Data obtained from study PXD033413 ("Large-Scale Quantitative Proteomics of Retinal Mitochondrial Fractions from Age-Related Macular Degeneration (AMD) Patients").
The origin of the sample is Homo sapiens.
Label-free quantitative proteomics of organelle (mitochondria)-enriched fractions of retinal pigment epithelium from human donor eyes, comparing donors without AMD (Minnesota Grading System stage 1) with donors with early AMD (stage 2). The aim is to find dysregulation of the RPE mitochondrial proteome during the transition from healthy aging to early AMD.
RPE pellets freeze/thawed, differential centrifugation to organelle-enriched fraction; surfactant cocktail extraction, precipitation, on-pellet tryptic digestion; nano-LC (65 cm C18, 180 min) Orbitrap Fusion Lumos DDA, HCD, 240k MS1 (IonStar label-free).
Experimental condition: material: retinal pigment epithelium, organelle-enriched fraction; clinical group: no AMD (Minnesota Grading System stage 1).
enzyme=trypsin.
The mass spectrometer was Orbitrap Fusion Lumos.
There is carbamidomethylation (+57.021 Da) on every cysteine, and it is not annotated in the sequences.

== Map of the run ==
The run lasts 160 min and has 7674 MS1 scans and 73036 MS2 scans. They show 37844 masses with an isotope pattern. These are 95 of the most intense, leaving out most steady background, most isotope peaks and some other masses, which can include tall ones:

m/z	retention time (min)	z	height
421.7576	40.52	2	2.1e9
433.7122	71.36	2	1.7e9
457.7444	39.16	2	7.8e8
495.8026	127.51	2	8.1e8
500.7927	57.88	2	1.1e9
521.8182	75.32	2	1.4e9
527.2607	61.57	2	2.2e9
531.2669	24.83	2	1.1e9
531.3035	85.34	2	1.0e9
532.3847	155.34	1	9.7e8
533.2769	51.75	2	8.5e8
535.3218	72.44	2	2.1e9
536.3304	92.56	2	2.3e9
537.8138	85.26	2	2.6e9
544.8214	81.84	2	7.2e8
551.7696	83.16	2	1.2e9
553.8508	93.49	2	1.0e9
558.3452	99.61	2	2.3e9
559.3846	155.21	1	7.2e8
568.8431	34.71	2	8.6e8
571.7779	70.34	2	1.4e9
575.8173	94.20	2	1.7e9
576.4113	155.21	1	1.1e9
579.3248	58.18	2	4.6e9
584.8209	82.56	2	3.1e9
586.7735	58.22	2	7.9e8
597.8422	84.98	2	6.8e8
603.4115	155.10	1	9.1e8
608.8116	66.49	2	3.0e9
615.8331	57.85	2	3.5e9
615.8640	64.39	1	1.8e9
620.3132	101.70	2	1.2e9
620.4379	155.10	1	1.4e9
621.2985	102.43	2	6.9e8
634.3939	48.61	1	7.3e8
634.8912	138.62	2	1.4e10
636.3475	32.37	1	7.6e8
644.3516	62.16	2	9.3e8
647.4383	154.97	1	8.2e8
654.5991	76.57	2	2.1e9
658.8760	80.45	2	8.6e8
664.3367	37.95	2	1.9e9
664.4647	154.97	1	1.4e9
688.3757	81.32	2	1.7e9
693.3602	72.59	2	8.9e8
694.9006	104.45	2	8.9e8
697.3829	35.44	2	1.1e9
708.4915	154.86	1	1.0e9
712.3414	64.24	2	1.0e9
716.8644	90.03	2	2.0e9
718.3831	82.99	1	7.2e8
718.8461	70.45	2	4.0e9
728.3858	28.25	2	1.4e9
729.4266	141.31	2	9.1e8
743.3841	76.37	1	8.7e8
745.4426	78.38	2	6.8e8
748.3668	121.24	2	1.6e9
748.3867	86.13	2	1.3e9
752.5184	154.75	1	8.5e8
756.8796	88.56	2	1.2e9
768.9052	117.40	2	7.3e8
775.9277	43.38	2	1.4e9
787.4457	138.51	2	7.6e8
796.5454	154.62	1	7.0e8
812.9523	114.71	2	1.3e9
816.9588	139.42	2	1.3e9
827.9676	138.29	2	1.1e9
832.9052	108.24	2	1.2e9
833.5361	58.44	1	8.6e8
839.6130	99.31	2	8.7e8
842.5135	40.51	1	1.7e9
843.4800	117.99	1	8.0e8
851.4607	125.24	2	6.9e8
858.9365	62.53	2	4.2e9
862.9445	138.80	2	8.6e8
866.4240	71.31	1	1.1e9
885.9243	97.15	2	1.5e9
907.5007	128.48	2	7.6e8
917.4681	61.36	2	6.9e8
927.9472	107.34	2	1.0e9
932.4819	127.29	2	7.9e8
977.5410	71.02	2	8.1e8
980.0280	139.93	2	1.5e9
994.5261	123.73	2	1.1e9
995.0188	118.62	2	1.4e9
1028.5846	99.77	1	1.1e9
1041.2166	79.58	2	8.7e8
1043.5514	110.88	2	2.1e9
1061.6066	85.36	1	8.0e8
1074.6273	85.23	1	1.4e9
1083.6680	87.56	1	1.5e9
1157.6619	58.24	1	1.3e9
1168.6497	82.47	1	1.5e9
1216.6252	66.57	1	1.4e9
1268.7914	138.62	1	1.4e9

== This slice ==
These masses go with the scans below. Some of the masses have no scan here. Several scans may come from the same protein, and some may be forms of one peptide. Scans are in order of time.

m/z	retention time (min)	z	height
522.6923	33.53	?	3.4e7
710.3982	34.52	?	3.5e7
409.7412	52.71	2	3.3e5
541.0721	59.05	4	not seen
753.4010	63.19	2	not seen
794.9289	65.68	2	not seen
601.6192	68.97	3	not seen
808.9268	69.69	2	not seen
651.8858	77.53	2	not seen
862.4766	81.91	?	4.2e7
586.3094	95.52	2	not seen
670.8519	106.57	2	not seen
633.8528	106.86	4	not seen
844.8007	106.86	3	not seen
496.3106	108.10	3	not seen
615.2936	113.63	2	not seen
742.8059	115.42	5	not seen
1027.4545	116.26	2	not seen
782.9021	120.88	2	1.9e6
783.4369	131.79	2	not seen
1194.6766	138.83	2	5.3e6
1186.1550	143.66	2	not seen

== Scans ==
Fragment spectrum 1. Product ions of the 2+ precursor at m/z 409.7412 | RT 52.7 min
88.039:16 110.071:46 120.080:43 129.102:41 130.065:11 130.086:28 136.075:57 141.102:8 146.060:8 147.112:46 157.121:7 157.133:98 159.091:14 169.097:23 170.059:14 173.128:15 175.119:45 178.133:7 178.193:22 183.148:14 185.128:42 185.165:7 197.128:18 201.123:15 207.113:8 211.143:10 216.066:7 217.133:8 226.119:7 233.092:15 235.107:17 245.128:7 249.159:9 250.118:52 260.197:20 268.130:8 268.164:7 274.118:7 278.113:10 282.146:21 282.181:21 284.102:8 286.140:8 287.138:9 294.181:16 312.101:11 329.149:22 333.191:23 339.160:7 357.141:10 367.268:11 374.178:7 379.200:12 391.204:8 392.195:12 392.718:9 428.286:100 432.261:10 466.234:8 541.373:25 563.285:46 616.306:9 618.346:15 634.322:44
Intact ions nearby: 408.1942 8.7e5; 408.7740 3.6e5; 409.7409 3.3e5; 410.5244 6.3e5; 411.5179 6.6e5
Annotation:
* 129.102 = y1-18
* 130.086 = y1-17
* 136.075 = imm(Y)
* 147.112 = y1
* 250.118 = a2
* 260.197 = y2
* 278.113 = b2
* 282.181 = int LPA
* 428.286 = y4
* 541.373 = y5
Ranked matches:
1) NYLPALK, highly likely

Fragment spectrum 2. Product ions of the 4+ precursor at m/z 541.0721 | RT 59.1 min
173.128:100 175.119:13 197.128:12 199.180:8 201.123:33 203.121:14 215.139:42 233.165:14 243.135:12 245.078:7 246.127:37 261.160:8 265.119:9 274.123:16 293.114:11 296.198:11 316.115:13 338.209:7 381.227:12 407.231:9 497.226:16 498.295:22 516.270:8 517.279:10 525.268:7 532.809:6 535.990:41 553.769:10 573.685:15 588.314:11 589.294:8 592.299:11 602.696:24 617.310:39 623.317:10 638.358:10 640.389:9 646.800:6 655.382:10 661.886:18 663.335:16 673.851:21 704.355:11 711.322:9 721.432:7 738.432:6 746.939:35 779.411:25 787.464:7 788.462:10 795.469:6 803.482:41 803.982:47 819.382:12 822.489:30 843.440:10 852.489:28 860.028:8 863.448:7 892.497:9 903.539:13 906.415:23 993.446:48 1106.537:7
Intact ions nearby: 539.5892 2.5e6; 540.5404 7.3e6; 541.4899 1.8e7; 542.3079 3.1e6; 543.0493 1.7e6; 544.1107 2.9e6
Annotation:
* 215.139 = a2
* 243.135 = b2
* 338.209 = b3-18
* 498.295 = y13^3
* 535.990 = y14^3
* 573.685 = y15^3
* 602.696 = y16^3
* 640.389 = y17^3
* 661.886 = y11^2
* 738.432 = y13-17^2
* 746.939 = y13^2
* 803.482 = y14^2
* 803.982 = y14^2 isotope
* 860.028 = y15^2
* 903.539 = y16^2
Ranked matches:
1) EILSILGLPHRPRPHLQGK, highly likely
Likely also present: SLEDALSSDTSGHFR (3+, m/z 541.25): y1 175.119, b2 201.123, y4 516.270, y6 704.355, y7 819.382, y8 906.415, y9 993.446, y10 1106.537

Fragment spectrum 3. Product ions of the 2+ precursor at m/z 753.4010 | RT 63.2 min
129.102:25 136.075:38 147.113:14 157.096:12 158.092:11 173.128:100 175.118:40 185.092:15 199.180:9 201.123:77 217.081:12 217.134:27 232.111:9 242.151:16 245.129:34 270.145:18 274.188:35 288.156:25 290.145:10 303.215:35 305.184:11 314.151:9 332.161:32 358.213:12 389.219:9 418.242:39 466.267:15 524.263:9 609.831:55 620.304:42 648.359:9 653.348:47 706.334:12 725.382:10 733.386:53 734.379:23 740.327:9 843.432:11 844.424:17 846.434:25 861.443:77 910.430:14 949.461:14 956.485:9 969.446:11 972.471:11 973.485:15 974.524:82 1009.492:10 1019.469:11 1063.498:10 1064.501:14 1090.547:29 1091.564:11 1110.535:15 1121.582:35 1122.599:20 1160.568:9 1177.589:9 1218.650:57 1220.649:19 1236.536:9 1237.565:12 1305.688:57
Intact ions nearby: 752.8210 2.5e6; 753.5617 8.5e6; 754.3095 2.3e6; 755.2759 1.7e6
Annotation:
* 129.102 = y1-18
* 147.113 = y1
* 157.096 = int SP-28
* 173.128 = a2
* 185.092 = int SP
* 201.123 = b2
* 217.134 = int PF-28
* 242.151 = int LQ
* 245.129 = int PF
* 270.145 = b3-18
* 288.156 = b3
* 303.215 = y2
* 314.151 = int SPF-18
* 332.161 = int SPF
* 358.213 = int PFL
* 389.219 = int FLQ
* 418.242 = y3
* 609.831 = y10^2
* 620.304 = y5
* 653.348 = y11^2
* 733.386 = y6
* 843.432 = y7-18
* 844.424 = y7-17
* 861.443 = y7
* 974.524 = y8
* 1121.582 = y9
* 1218.650 = y10
* 1305.688 = y11
Ranked matches:
1) TVSPFLQLSDDRK, almost certain

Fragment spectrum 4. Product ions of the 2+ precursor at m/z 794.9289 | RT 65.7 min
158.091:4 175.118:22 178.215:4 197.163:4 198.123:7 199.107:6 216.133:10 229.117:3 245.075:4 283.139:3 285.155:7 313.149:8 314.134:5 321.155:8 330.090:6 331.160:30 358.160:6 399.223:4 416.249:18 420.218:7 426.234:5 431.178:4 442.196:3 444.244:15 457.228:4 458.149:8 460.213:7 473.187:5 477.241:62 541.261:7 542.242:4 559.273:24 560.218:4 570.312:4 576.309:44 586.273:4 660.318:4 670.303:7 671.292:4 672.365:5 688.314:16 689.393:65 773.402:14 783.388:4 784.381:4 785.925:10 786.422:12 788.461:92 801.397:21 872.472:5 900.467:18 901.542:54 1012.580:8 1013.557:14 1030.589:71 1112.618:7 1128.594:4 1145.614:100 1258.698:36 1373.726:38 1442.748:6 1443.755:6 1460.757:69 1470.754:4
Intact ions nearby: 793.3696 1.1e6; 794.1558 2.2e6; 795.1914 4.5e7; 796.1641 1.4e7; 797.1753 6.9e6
Annotation:
* 158.091 = y1-17
* 175.118 = y1
* 198.123 = b2-18
* 199.107 = b2-17
* 216.133 = b2
* 229.117 = int DI
* 245.075 = int DE
* 313.149 = b3-18
* 314.134 = b3-17
* 331.160 = b3
* 358.160 = int IDE
* 416.249 = a4
* 420.218 = y4
* 426.234 = b4-18
* 431.178 = int SDID
* 444.244 = b4
* 457.228 = int DEIV
* 460.213 = y5-17
* 473.187 = int DIDE
* 477.241 = y5
* 541.261 = b5-18
* 542.242 = b5-17
* 559.273 = b5
* 576.309 = y6
* 660.318 = a6
* 670.303 = b6-18
* 671.292 = b6-17
* 672.365 = y7-17
* 688.314 = b6
* 689.393 = y7
* 773.402 = a7
* 783.388 = b7-18
* 785.925 = precursor-18^2
* 786.422 = precursor-17^2
* 788.461 = y8
* 801.397 = b7
* 872.472 = a8
* 900.467 = b8
* 901.542 = y9
* 1012.580 = y10-18
* 1013.557 = b9
* 1030.589 = y10
* 1112.618 = b10
* 1128.594 = y11-17
* 1145.614 = y11
* 1258.698 = y12
* 1373.726 = y13
* 1442.748 = y14-18
* 1443.755 = y14-18 isotope
* 1460.757 = y14
Ranked matches:
1) KSDIDEIVLVGGSTR, almost certain

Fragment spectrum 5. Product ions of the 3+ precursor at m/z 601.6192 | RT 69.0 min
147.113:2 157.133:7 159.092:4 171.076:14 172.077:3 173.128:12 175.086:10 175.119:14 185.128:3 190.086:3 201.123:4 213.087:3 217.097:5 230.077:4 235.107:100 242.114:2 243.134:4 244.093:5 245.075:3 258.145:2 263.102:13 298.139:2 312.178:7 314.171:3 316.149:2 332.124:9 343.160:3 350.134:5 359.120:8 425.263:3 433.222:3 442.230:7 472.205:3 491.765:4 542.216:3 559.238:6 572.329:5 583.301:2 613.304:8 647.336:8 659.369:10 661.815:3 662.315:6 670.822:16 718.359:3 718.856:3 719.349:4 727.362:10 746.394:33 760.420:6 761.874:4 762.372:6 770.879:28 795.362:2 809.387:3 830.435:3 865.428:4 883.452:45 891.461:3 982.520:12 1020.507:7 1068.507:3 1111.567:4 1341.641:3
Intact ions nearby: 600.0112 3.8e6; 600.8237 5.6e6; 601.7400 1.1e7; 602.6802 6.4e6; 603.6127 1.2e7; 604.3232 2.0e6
Annotation:
* 173.128 = int SL-28
* 175.119 = y1
* 201.123 = int SL
* 230.077 = int DN
* 235.107 = a2
* 244.093 = int NE
* 263.102 = b2
* 298.139 = int SLD-18
* 312.178 = y2
* 316.149 = int SLD
* 332.124 = b3-18
* 343.160 = int LDN
* 350.134 = b3
* 359.120 = int DNE
* 425.263 = y3
* 433.222 = y7-18^2
* 442.230 = y7^2
* 472.205 = int LDNE
* 491.765 = y8^2
* 572.329 = y4
* 613.304 = y10^2
* 659.369 = y5
* 661.815 = y11-18^2
* 670.822 = y11^2
* 718.359 = y12-18^2
* 718.856 = y12-17^2
* 727.362 = y12^2
* 746.394 = y6
* 761.874 = y13-18^2
* 762.372 = y13-17^2
* 770.879 = y13^2
* 883.452 = y7
* 982.520 = y8
* 1111.567 = y9
Ranked matches:
1) DFSLDNEVHSSFIHR, almost certain

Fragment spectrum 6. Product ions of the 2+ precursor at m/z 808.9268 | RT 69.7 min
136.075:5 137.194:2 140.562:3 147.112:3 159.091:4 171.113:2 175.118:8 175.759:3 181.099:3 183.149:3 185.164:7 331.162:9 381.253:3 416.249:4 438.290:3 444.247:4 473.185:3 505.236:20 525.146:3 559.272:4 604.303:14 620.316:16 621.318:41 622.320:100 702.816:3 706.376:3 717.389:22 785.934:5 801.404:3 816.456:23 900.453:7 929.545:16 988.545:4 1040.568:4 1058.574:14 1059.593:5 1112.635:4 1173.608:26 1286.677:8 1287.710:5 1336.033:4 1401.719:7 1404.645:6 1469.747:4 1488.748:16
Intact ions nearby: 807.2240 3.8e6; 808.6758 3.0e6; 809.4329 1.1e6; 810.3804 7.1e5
Compared with scan 4, the neutral mass is about 28.00 Da heavier. Recurring here: that scan's b3, b4, b5, b7, b8, b10 and y1. Moved by the same mass: that scan's y5 to 505.236, y6 to 604.303, y7 to 717.389, y8 to 816.456, y9 to 929.545.
Annotation:
* 175.118 = y1
* 331.162 = b3
* 416.249 = a4
* 444.247 = b4
* 473.185 = int DIDE
* 505.236 = y5
* 559.272 = b5
* 604.303 = y6
* 717.389 = y7
* 801.404 = b7
* 816.456 = y8
* 900.453 = b8
* 929.545 = y9
* 1040.568 = y10-18
* 1058.574 = y10
* 1112.635 = b10
* 1173.608 = y11
* 1286.677 = y12
* 1401.719 = y13
* 1488.748 = y14
Ranked matches:
1) KSDIDEIVLVGGS[+27.9949]TR, about even
2) KSDIDEIVLVGGST[+27.9949]R, less likely
The doubt is over which residue is modified.

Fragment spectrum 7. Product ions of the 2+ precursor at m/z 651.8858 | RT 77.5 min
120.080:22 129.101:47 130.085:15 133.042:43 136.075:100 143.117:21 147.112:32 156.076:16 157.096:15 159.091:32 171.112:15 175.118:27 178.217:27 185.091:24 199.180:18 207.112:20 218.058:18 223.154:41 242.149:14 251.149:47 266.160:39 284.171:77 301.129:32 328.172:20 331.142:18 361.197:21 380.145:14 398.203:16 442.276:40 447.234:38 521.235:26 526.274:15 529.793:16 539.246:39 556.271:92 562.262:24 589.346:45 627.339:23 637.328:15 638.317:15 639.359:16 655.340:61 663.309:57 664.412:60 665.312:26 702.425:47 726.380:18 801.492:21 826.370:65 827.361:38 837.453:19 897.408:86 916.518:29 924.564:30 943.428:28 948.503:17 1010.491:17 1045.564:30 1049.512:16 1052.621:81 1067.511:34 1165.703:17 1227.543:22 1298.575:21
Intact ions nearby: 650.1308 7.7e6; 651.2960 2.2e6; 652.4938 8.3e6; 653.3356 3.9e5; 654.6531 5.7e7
Annotation:
* 120.080 = imm(F)
* 175.118 = y1
* 223.154 = a2
* 251.149 = b2
* 361.197 = b3-18
* 526.274 = b4
* 639.359 = b5
* 664.412 = y6
* 924.564 = y8
* 1052.621 = y9
* 1165.703 = y10
Ranked matches:
1) HLQFIPVVPPR, almost certain

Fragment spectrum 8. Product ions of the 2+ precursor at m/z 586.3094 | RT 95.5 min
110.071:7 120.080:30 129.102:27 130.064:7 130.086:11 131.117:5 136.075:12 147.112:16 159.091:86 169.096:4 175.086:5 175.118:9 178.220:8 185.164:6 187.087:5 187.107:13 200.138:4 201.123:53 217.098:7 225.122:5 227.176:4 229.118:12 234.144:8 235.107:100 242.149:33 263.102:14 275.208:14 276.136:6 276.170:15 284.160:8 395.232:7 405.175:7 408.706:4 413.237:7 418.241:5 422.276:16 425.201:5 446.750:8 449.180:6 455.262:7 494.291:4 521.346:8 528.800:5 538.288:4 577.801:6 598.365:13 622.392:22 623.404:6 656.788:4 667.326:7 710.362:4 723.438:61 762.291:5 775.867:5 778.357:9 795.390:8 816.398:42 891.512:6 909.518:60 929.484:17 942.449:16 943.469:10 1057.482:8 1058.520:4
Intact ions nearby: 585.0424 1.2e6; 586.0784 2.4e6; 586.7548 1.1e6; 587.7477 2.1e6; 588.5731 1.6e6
Annotation:
* 120.080 = imm(F)
* 129.102 = y1-18
* 130.086 = y1-17
* 147.112 = y1
* 159.091 = imm(W)
* 201.123 = int TV
* 235.107 = a2
* 263.102 = b2
* 275.208 = y2
* 276.170 = int FK
* 422.276 = y3
* 446.750 = y7-17^2
* 449.180 = b3
* 455.262 = y7^2
* 521.346 = y4
* 528.800 = y8^2
* 577.801 = precursor-17^2
* 622.392 = y5
* 723.438 = y6
* 891.512 = y7-18
* 909.518 = y7
Ranked matches:
1) DFWTTVFKK, almost certain

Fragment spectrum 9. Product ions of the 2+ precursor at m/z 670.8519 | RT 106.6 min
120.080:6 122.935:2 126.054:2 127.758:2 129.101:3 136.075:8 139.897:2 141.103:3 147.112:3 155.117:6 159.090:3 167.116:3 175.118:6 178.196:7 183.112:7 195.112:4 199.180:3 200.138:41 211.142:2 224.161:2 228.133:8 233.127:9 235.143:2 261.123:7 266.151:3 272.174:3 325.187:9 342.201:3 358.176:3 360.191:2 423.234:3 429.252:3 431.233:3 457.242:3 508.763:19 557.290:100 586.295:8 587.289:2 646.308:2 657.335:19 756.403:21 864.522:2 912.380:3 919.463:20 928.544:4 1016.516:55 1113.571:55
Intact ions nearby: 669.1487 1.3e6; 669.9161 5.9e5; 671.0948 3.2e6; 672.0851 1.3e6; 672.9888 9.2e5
Annotation:
* 120.080 = imm(F)
* 136.075 = imm(Y)
* 167.116 = int PP-28
* 175.118 = y1
* 195.112 = int PP
* 200.138 = a2
* 211.142 = int LP
* 228.133 = b2
* 233.127 = int PY-28
* 261.123 = int PY
* 325.187 = b3
* 358.176 = int PPY
* 360.191 = int PYV
* 423.234 = y3
* 457.242 = int PPYV
* 508.763 = y8^2
* 557.290 = y9^2
* 586.295 = y4
* 657.335 = y5
* 756.403 = y6
* 919.463 = y7
* 1016.516 = y8
* 1113.571 = y9
Ranked matches:
1) NLPPYVAYFTR, almost certain

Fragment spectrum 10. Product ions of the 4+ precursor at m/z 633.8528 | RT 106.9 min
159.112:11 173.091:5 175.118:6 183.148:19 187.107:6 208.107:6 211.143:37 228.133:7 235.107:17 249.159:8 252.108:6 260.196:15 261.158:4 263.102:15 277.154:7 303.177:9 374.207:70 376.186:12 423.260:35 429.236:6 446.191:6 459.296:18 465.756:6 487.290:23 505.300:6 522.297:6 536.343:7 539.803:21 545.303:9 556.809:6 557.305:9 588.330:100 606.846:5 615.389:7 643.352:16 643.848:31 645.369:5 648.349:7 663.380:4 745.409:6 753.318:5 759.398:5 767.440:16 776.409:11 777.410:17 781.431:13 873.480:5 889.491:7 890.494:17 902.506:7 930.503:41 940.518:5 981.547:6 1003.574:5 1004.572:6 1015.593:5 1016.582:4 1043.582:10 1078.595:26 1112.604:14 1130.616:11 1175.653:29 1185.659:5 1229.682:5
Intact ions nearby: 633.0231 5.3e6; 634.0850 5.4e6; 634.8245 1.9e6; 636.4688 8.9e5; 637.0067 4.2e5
Annotation:
* 159.112 = int SV-28
* 173.091 = b2
* 175.118 = y1
* 183.148 = int PI-28
* 187.107 = int SV
* 211.143 = int PI
* 228.133 = int VQ
* 249.159 = int IY-28
* 277.154 = int IY
* 303.177 = y2
* 374.207 = int PIY
* 465.756 = b8^2
* 487.290 = int PIYI
* 522.297 = b9^2
* 539.803 = y9^2
* 545.303 = y4
* 556.809 = b10-18^2
* 557.305 = b5
* 588.330 = y10^2
* 643.352 = y11-18^2
* 643.848 = y11-17^2
* 745.409 = y13^2
* 767.440 = b7
* 781.431 = y6
* 902.506 = a8
* 930.503 = b8
* 981.547 = y8
* 1015.593 = a9
* 1043.582 = b9
* 1078.595 = y9
* 1112.604 = b10-18
* 1130.616 = b10
* 1175.653 = y10
* 1229.682 = b11
Ranked matches:
1) ATDLRPIYISVQPPSLHVLEQR, almost certain
Likely also present: DFLLQQTMLR (2+, m/z 632.84): b2 263.102, b3 376.186, y5 648.349, y6 776.409, y7 889.491

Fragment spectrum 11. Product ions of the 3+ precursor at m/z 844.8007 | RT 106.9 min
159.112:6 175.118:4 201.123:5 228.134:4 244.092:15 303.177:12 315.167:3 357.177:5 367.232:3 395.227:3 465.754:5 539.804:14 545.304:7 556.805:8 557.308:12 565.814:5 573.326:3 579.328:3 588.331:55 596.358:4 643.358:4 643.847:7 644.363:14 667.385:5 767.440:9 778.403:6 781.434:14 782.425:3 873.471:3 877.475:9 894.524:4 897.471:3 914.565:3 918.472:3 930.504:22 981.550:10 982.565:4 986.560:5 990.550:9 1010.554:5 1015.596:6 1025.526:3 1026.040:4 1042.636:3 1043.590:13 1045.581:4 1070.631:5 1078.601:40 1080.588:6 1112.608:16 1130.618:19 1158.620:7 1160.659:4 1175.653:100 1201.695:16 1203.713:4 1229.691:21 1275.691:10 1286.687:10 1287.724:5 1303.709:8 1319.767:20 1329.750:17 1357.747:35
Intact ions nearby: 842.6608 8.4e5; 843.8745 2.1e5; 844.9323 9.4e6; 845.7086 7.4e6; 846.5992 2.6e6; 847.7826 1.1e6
Same neutral mass as scan 10, in a different charge state and at about the same time. Recurring here: scan 10's y2, y4, y6, y8, y9, y9^2, y10 and y10^2.
Annotation:
* 175.118 = y1
* 201.123 = int IS
* 228.134 = int VQ
* 303.177 = y2
* 315.167 = int SVQ
* 395.227 = int PPSL
* 465.754 = b8^2
* 539.804 = y9^2
* 545.304 = y4
* 556.805 = b10-18^2
* 557.308 = b5
* 565.814 = b10^2
* 579.328 = y10-18^2
* 588.331 = y10^2
* 643.358 = y11-18^2
* 643.847 = y11-17^2
* 767.440 = b7
* 781.434 = y6
* 894.524 = y7
* 930.504 = b8
* 981.550 = y8
* 1015.596 = a9
* 1043.590 = b9
* 1078.601 = y9
* 1112.608 = b10-18
* 1130.618 = b10
* 1158.620 = y10-17
* 1175.653 = y10
* 1201.695 = a11
* 1229.691 = b11
* 1286.687 = y11-17
* 1303.709 = y11
* 1329.750 = a12
* 1357.747 = b12
Ranked matches:
1) ATDLRPIYISVQPPSLHVLEQR, almost certain

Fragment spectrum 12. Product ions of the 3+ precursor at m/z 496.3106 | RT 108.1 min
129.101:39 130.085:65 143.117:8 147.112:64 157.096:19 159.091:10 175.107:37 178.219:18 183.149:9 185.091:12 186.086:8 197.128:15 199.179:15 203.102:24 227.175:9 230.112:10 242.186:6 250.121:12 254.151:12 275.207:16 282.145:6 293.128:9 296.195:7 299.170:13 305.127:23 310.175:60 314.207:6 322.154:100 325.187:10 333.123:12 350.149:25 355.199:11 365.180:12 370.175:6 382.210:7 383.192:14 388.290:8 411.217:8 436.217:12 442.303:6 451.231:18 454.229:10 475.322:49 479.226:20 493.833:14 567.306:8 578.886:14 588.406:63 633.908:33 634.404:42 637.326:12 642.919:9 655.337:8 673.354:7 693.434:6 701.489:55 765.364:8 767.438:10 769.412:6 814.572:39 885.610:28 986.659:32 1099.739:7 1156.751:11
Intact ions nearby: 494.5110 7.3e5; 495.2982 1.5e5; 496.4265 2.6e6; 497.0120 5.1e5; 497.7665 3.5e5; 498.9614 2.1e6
Annotation:
* 129.101 = y1-18
* 130.085 = y1-17
* 147.112 = y1
* 175.107 = a2
* 185.091 = b2-18
* 186.086 = int QG
* 199.179 = int LL-28
* 203.102 = b2
* 227.175 = int LL
* 230.112 = int TQ
* 242.186 = int LK
* 275.207 = y2
* 296.195 = int LLS-18
* 299.170 = int QGL
* 314.207 = int LLS
* 370.175 = b4-18
* 388.290 = y3
* 442.303 = int LSLK
* 475.322 = y4
* 493.833 = y9^2
* 578.886 = y11^2
* 588.406 = y5
* 633.908 = y12-18^2
* 634.404 = y12-17^2
* 642.919 = y12^2
* 655.337 = b7-18
* 673.354 = b7
* 693.434 = y13^2
* 701.489 = y6
* 769.412 = b8-17
* 814.572 = y7
* 885.610 = y8
* 986.659 = y9
* 1099.739 = y10
* 1156.751 = y11
Ranked matches:
1) TTQGLTALLLSLKK, almost certain

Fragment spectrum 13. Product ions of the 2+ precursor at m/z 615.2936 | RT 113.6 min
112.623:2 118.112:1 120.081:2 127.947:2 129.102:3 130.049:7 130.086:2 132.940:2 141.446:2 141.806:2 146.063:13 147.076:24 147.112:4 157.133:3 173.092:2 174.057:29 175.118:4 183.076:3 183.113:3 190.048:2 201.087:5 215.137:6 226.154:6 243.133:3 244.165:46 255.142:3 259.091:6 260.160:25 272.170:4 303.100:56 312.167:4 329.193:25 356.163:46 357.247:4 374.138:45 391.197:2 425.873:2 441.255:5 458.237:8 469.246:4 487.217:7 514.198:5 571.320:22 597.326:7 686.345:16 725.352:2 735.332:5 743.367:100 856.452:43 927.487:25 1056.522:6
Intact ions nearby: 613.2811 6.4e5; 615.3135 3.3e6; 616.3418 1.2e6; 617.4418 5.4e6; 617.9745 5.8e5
Annotation:
* 146.063 = a1
* 173.092 = int EA-28
* 174.057 = b1
* 175.118 = y1
* 183.076 = int EA-18
* 201.087 = int EA
* 215.137 = int LE-28
* 243.133 = int LE
* 255.142 = y2-17
* 272.170 = y2
* 303.100 = b2
* 312.167 = y3-17
* 329.193 = y3
* 374.138 = b3
* 458.237 = y4
* 487.217 = b4
* 571.320 = y5
* 686.345 = y6
* 725.352 = y7-18
* 743.367 = y7
* 856.452 = y8
* 927.487 = y9
* 1056.522 = y10
Ranked matches:
1) [+42.0106]-MEALGDLEGPR, almost certain

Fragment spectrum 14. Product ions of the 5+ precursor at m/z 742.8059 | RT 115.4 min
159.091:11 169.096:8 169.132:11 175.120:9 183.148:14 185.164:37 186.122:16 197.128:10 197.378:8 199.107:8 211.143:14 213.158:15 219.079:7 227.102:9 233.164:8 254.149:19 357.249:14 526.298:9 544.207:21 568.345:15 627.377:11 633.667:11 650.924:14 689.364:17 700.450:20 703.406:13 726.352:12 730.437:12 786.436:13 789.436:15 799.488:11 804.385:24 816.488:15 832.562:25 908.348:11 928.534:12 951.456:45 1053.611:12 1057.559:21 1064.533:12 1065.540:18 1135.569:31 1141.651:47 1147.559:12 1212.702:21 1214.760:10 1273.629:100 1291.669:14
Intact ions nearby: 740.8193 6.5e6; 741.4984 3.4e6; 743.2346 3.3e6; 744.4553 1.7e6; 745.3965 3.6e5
Annotation:
* 169.096 = b2-17
* 186.122 = b2
* 526.298 = y4
* 568.345 = b6
* 650.924 = b13^2
* 689.364 = y5
* 700.450 = b14^2
* 804.385 = y6
* 951.456 = y7
* 1064.533 = y8
* 1135.569 = y9
* 1147.559 = y22-17^2
* 1291.669 = y11
Ranked matches:
1) GKPVSVPLKPLIAVPTTSGTGSETTGVAIFDYEHLK, highly likely

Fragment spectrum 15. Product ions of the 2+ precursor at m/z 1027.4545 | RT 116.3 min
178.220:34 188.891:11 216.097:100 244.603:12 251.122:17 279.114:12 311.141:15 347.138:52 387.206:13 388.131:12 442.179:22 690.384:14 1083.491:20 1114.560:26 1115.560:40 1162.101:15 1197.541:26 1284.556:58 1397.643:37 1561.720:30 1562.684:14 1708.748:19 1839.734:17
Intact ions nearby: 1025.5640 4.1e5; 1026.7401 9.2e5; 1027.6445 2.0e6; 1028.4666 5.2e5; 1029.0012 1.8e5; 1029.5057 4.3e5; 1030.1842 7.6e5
Annotation:
* 216.097 = b2
* 251.122 = int MF-28
* 279.114 = int MF
* 311.141 = int FY
* 347.138 = b3
* 442.179 = int MFY
* 1284.556 = y11
* 1397.643 = y12
Ranked matches:
1) SQMFYLSDYDNSLDDLK, highly likely

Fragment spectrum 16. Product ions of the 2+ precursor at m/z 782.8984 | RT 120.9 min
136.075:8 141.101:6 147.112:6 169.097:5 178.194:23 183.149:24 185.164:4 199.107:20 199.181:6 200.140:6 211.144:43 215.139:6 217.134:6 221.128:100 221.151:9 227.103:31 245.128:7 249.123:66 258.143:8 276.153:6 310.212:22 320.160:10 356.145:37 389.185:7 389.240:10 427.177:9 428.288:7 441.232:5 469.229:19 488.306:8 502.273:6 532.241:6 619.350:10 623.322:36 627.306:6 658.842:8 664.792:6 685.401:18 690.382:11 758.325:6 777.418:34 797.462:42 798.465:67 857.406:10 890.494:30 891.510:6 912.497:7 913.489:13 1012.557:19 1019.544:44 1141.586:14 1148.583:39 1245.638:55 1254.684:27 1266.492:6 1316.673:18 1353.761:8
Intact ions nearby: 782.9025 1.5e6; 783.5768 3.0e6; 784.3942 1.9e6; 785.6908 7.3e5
Annotation:
* 141.101 = int AP-28
* 147.112 = y1
* 169.097 = int AP
* 199.107 = int PE-28
* 221.128 = a2
* 227.103 = int PE
* 249.123 = b2
* 258.143 = y2-18
* 276.153 = y2
* 320.160 = b3
* 356.145 = int PEE
* 389.185 = int SAMV
* 389.240 = y3
* 469.229 = int PEEI
* 488.306 = y4
* 619.350 = y5
* 623.322 = y11^2
* 658.842 = y12^2
* 690.382 = y6
* 777.418 = y7
* 857.406 = b8-18
* 890.494 = y8
* 1019.544 = y9
* 1148.583 = y10
* 1245.638 = y11
* 1316.673 = y12
Ranked matches:
1) TFAPEEISAMVLT[+27.9949]K, highly likely

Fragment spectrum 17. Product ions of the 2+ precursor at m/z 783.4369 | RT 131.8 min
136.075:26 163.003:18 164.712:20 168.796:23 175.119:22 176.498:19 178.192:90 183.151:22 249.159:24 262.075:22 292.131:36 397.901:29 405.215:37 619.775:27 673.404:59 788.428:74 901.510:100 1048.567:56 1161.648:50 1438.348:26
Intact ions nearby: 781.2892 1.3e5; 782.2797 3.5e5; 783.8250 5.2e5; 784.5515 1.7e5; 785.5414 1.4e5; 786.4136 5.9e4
Annotation:
* 136.075 = imm(Y)
* 175.119 = y1
* 249.159 = a2
* 292.131 = int YQ
* 405.215 = b3
* 673.404 = y6
* 788.428 = y7
* 901.510 = y8
* 1048.567 = y9
* 1161.648 = y10
Ranked matches:
1) IYQLFLN[+0.9840]GNLLTR, almost certain

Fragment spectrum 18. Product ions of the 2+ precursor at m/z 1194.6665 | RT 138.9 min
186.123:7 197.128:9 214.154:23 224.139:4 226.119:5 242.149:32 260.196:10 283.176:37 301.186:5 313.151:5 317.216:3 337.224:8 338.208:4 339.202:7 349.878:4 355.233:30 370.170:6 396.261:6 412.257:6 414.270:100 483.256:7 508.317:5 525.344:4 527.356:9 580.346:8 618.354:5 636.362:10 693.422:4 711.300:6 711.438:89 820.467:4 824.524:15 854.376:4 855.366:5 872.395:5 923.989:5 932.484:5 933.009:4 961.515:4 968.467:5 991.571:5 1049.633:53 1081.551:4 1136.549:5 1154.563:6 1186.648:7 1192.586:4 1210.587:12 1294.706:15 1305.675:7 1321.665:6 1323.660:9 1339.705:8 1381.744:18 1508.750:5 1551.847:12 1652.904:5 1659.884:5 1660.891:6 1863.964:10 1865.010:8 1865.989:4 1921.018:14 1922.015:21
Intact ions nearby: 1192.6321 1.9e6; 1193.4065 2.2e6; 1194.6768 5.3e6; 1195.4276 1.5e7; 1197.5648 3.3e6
Annotation:
* 186.123 = int GK
* 214.154 = a2
* 224.139 = b2-18
* 226.119 = int PGA
* 242.149 = b2
* 260.196 = y2
* 283.176 = int PGK
* 313.151 = int PNT
* 317.216 = y3
* 337.224 = b3-18
* 338.208 = b3-17
* 339.202 = int PGAL
* 355.233 = b3
* 370.170 = int GPNT
* 396.261 = y4-18
* 414.270 = y4
* 483.256 = int PNTGL
* 508.317 = b5-17
* 525.344 = b5
* 527.356 = y5
* 580.346 = int PSLPGK
* 693.422 = y7-18
* 711.438 = y7
* 824.524 = y8
* 923.989 = y20-17^2
* 1049.633 = y11
* 1294.706 = y14
* 1339.705 = b14
* 1381.744 = y15
* 1551.847 = y17
* 1652.904 = y18
* 1659.884 = b18-18
* 1660.891 = b18-18 isotope
* 1921.018 = y21
* 1922.015 = y21 isotope
Ranked matches:
1) QILLGPNTGLSGGMPGALPSLPGKI, almost certain

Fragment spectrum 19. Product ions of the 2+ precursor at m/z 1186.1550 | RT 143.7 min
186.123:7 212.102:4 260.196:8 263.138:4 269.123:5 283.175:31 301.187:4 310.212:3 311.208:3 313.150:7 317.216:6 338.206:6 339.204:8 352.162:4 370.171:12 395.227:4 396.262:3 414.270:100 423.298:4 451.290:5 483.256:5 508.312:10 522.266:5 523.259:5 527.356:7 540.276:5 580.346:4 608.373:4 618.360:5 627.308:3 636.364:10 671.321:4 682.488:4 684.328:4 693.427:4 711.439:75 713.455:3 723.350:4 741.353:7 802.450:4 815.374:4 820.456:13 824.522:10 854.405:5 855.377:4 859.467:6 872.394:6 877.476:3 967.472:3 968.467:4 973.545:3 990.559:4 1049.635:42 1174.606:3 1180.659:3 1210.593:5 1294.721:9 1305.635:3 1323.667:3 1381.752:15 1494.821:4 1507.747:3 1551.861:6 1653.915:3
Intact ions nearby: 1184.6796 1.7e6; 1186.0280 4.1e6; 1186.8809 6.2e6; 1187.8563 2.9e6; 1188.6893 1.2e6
Against scan 18, this peptide measures about 17.02 Da lighter. The peaks in common include that scan's y4, y5, y7, y8, y11, y14, y15 and y17. Shifted by that mass: scan 18's b3 to 338.206, b5 to 508.312.
Annotation:
* 186.123 = int GK
* 212.102 = int PN
* 260.196 = y2
* 269.123 = int GPN
* 283.175 = int PGK
* 310.212 = a3
* 313.150 = int PNT
* 317.216 = y3
* 338.206 = b3
* 339.204 = int PGAL
* 370.171 = int GPNT
* 395.227 = int PSLP
* 396.262 = y4-18
* 414.270 = y4
* 423.298 = a4
* 451.290 = b4
* 483.256 = int PNTGL
* 508.312 = b5
* 527.356 = y5
* 580.346 = int PSLPGK
* 693.427 = y7-18
* 711.439 = y7
* 802.450 = b8-18
* 820.456 = b8
* 824.522 = y8
* 859.467 = b9-18
* 877.476 = b9
* 973.545 = b10-17
* 990.559 = b10
* 1049.635 = y11
* 1174.606 = b13-17
* 1294.721 = y14
* 1305.635 = b14-17
* 1381.752 = y15
* 1494.821 = y16
* 1551.861 = y17
Ranked matches:
1) [-17.0265]-QILLGPNTGLSGGMPGALPSLPGKI, almost certain

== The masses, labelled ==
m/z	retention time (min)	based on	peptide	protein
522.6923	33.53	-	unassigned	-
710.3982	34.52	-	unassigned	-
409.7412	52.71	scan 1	NYLPALK	VPS13A
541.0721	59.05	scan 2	EILSILGLPHRPRPHLQGK	BMP7
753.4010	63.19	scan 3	TVSPFLQLSDDRK	BSPRY
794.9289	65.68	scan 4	KSDIDEIVLVGGSTR	HSPA5
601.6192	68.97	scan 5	DFSLDNEVHSSFIHR	BMP7
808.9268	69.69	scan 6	KSDIDEIVLVGGS[+27.9949]TR (site uncertain)	HSPA5
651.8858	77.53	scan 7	HLQFIPVVPPR	DAG1
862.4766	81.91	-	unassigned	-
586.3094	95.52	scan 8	DFWTTVFKK	TRAPPC6B
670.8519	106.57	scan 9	NLPPYVAYFTR	DPY19L3
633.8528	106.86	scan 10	ATDLRPIYISVQPPSLHVLEQR	GUK1
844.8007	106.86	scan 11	ATDLRPIYISVQPPSLHVLEQR	GUK1
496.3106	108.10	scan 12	TTQGLTALLLSLKK	VPS45
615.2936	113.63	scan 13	[+42.0106]-MEALGDLEGPR	SLC18B1
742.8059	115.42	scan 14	GKPVSVPLKPLIAVPTTSGTGSETTGVAIFDYEHLK	ADHFE1
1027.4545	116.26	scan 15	SQMFYLSDYDNSLDDLK	VPS13A
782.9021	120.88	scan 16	TFAPEEISAMVLT[+27.9949]K	HSPA5
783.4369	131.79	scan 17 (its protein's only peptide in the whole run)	IYQLFLN[+0.9840]GNLLTR	SLITRK2 (rests on one peptide)
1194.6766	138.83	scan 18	QILLGPNTGLSGGMPGALPSLPGKI	TOMM22
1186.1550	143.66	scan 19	[-17.0265]-QILLGPNTGLSGGMPGALPSLPGKI	TOMM22

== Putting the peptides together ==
- Scans 1 and 15: 2 peptides of Intermembrane lipid transfer protein VPS13A (VPS13A, Q96RL7). These scans cover residues 220-236 and 2625-2631 of its 3174 residues.
- Scans 2 and 5: 2 peptides of Bone morphogenetic protein 7 (BMP7, P18075). These scans cover residues 30-44 and 57-75 of its 431 residues.
- Scans 4, 6 and 16: 2 peptides of Endoplasmic reticulum chaperone BiP (HSPA5, P11021). These scans cover residues 139-152 and 353-367 of its 654 residues.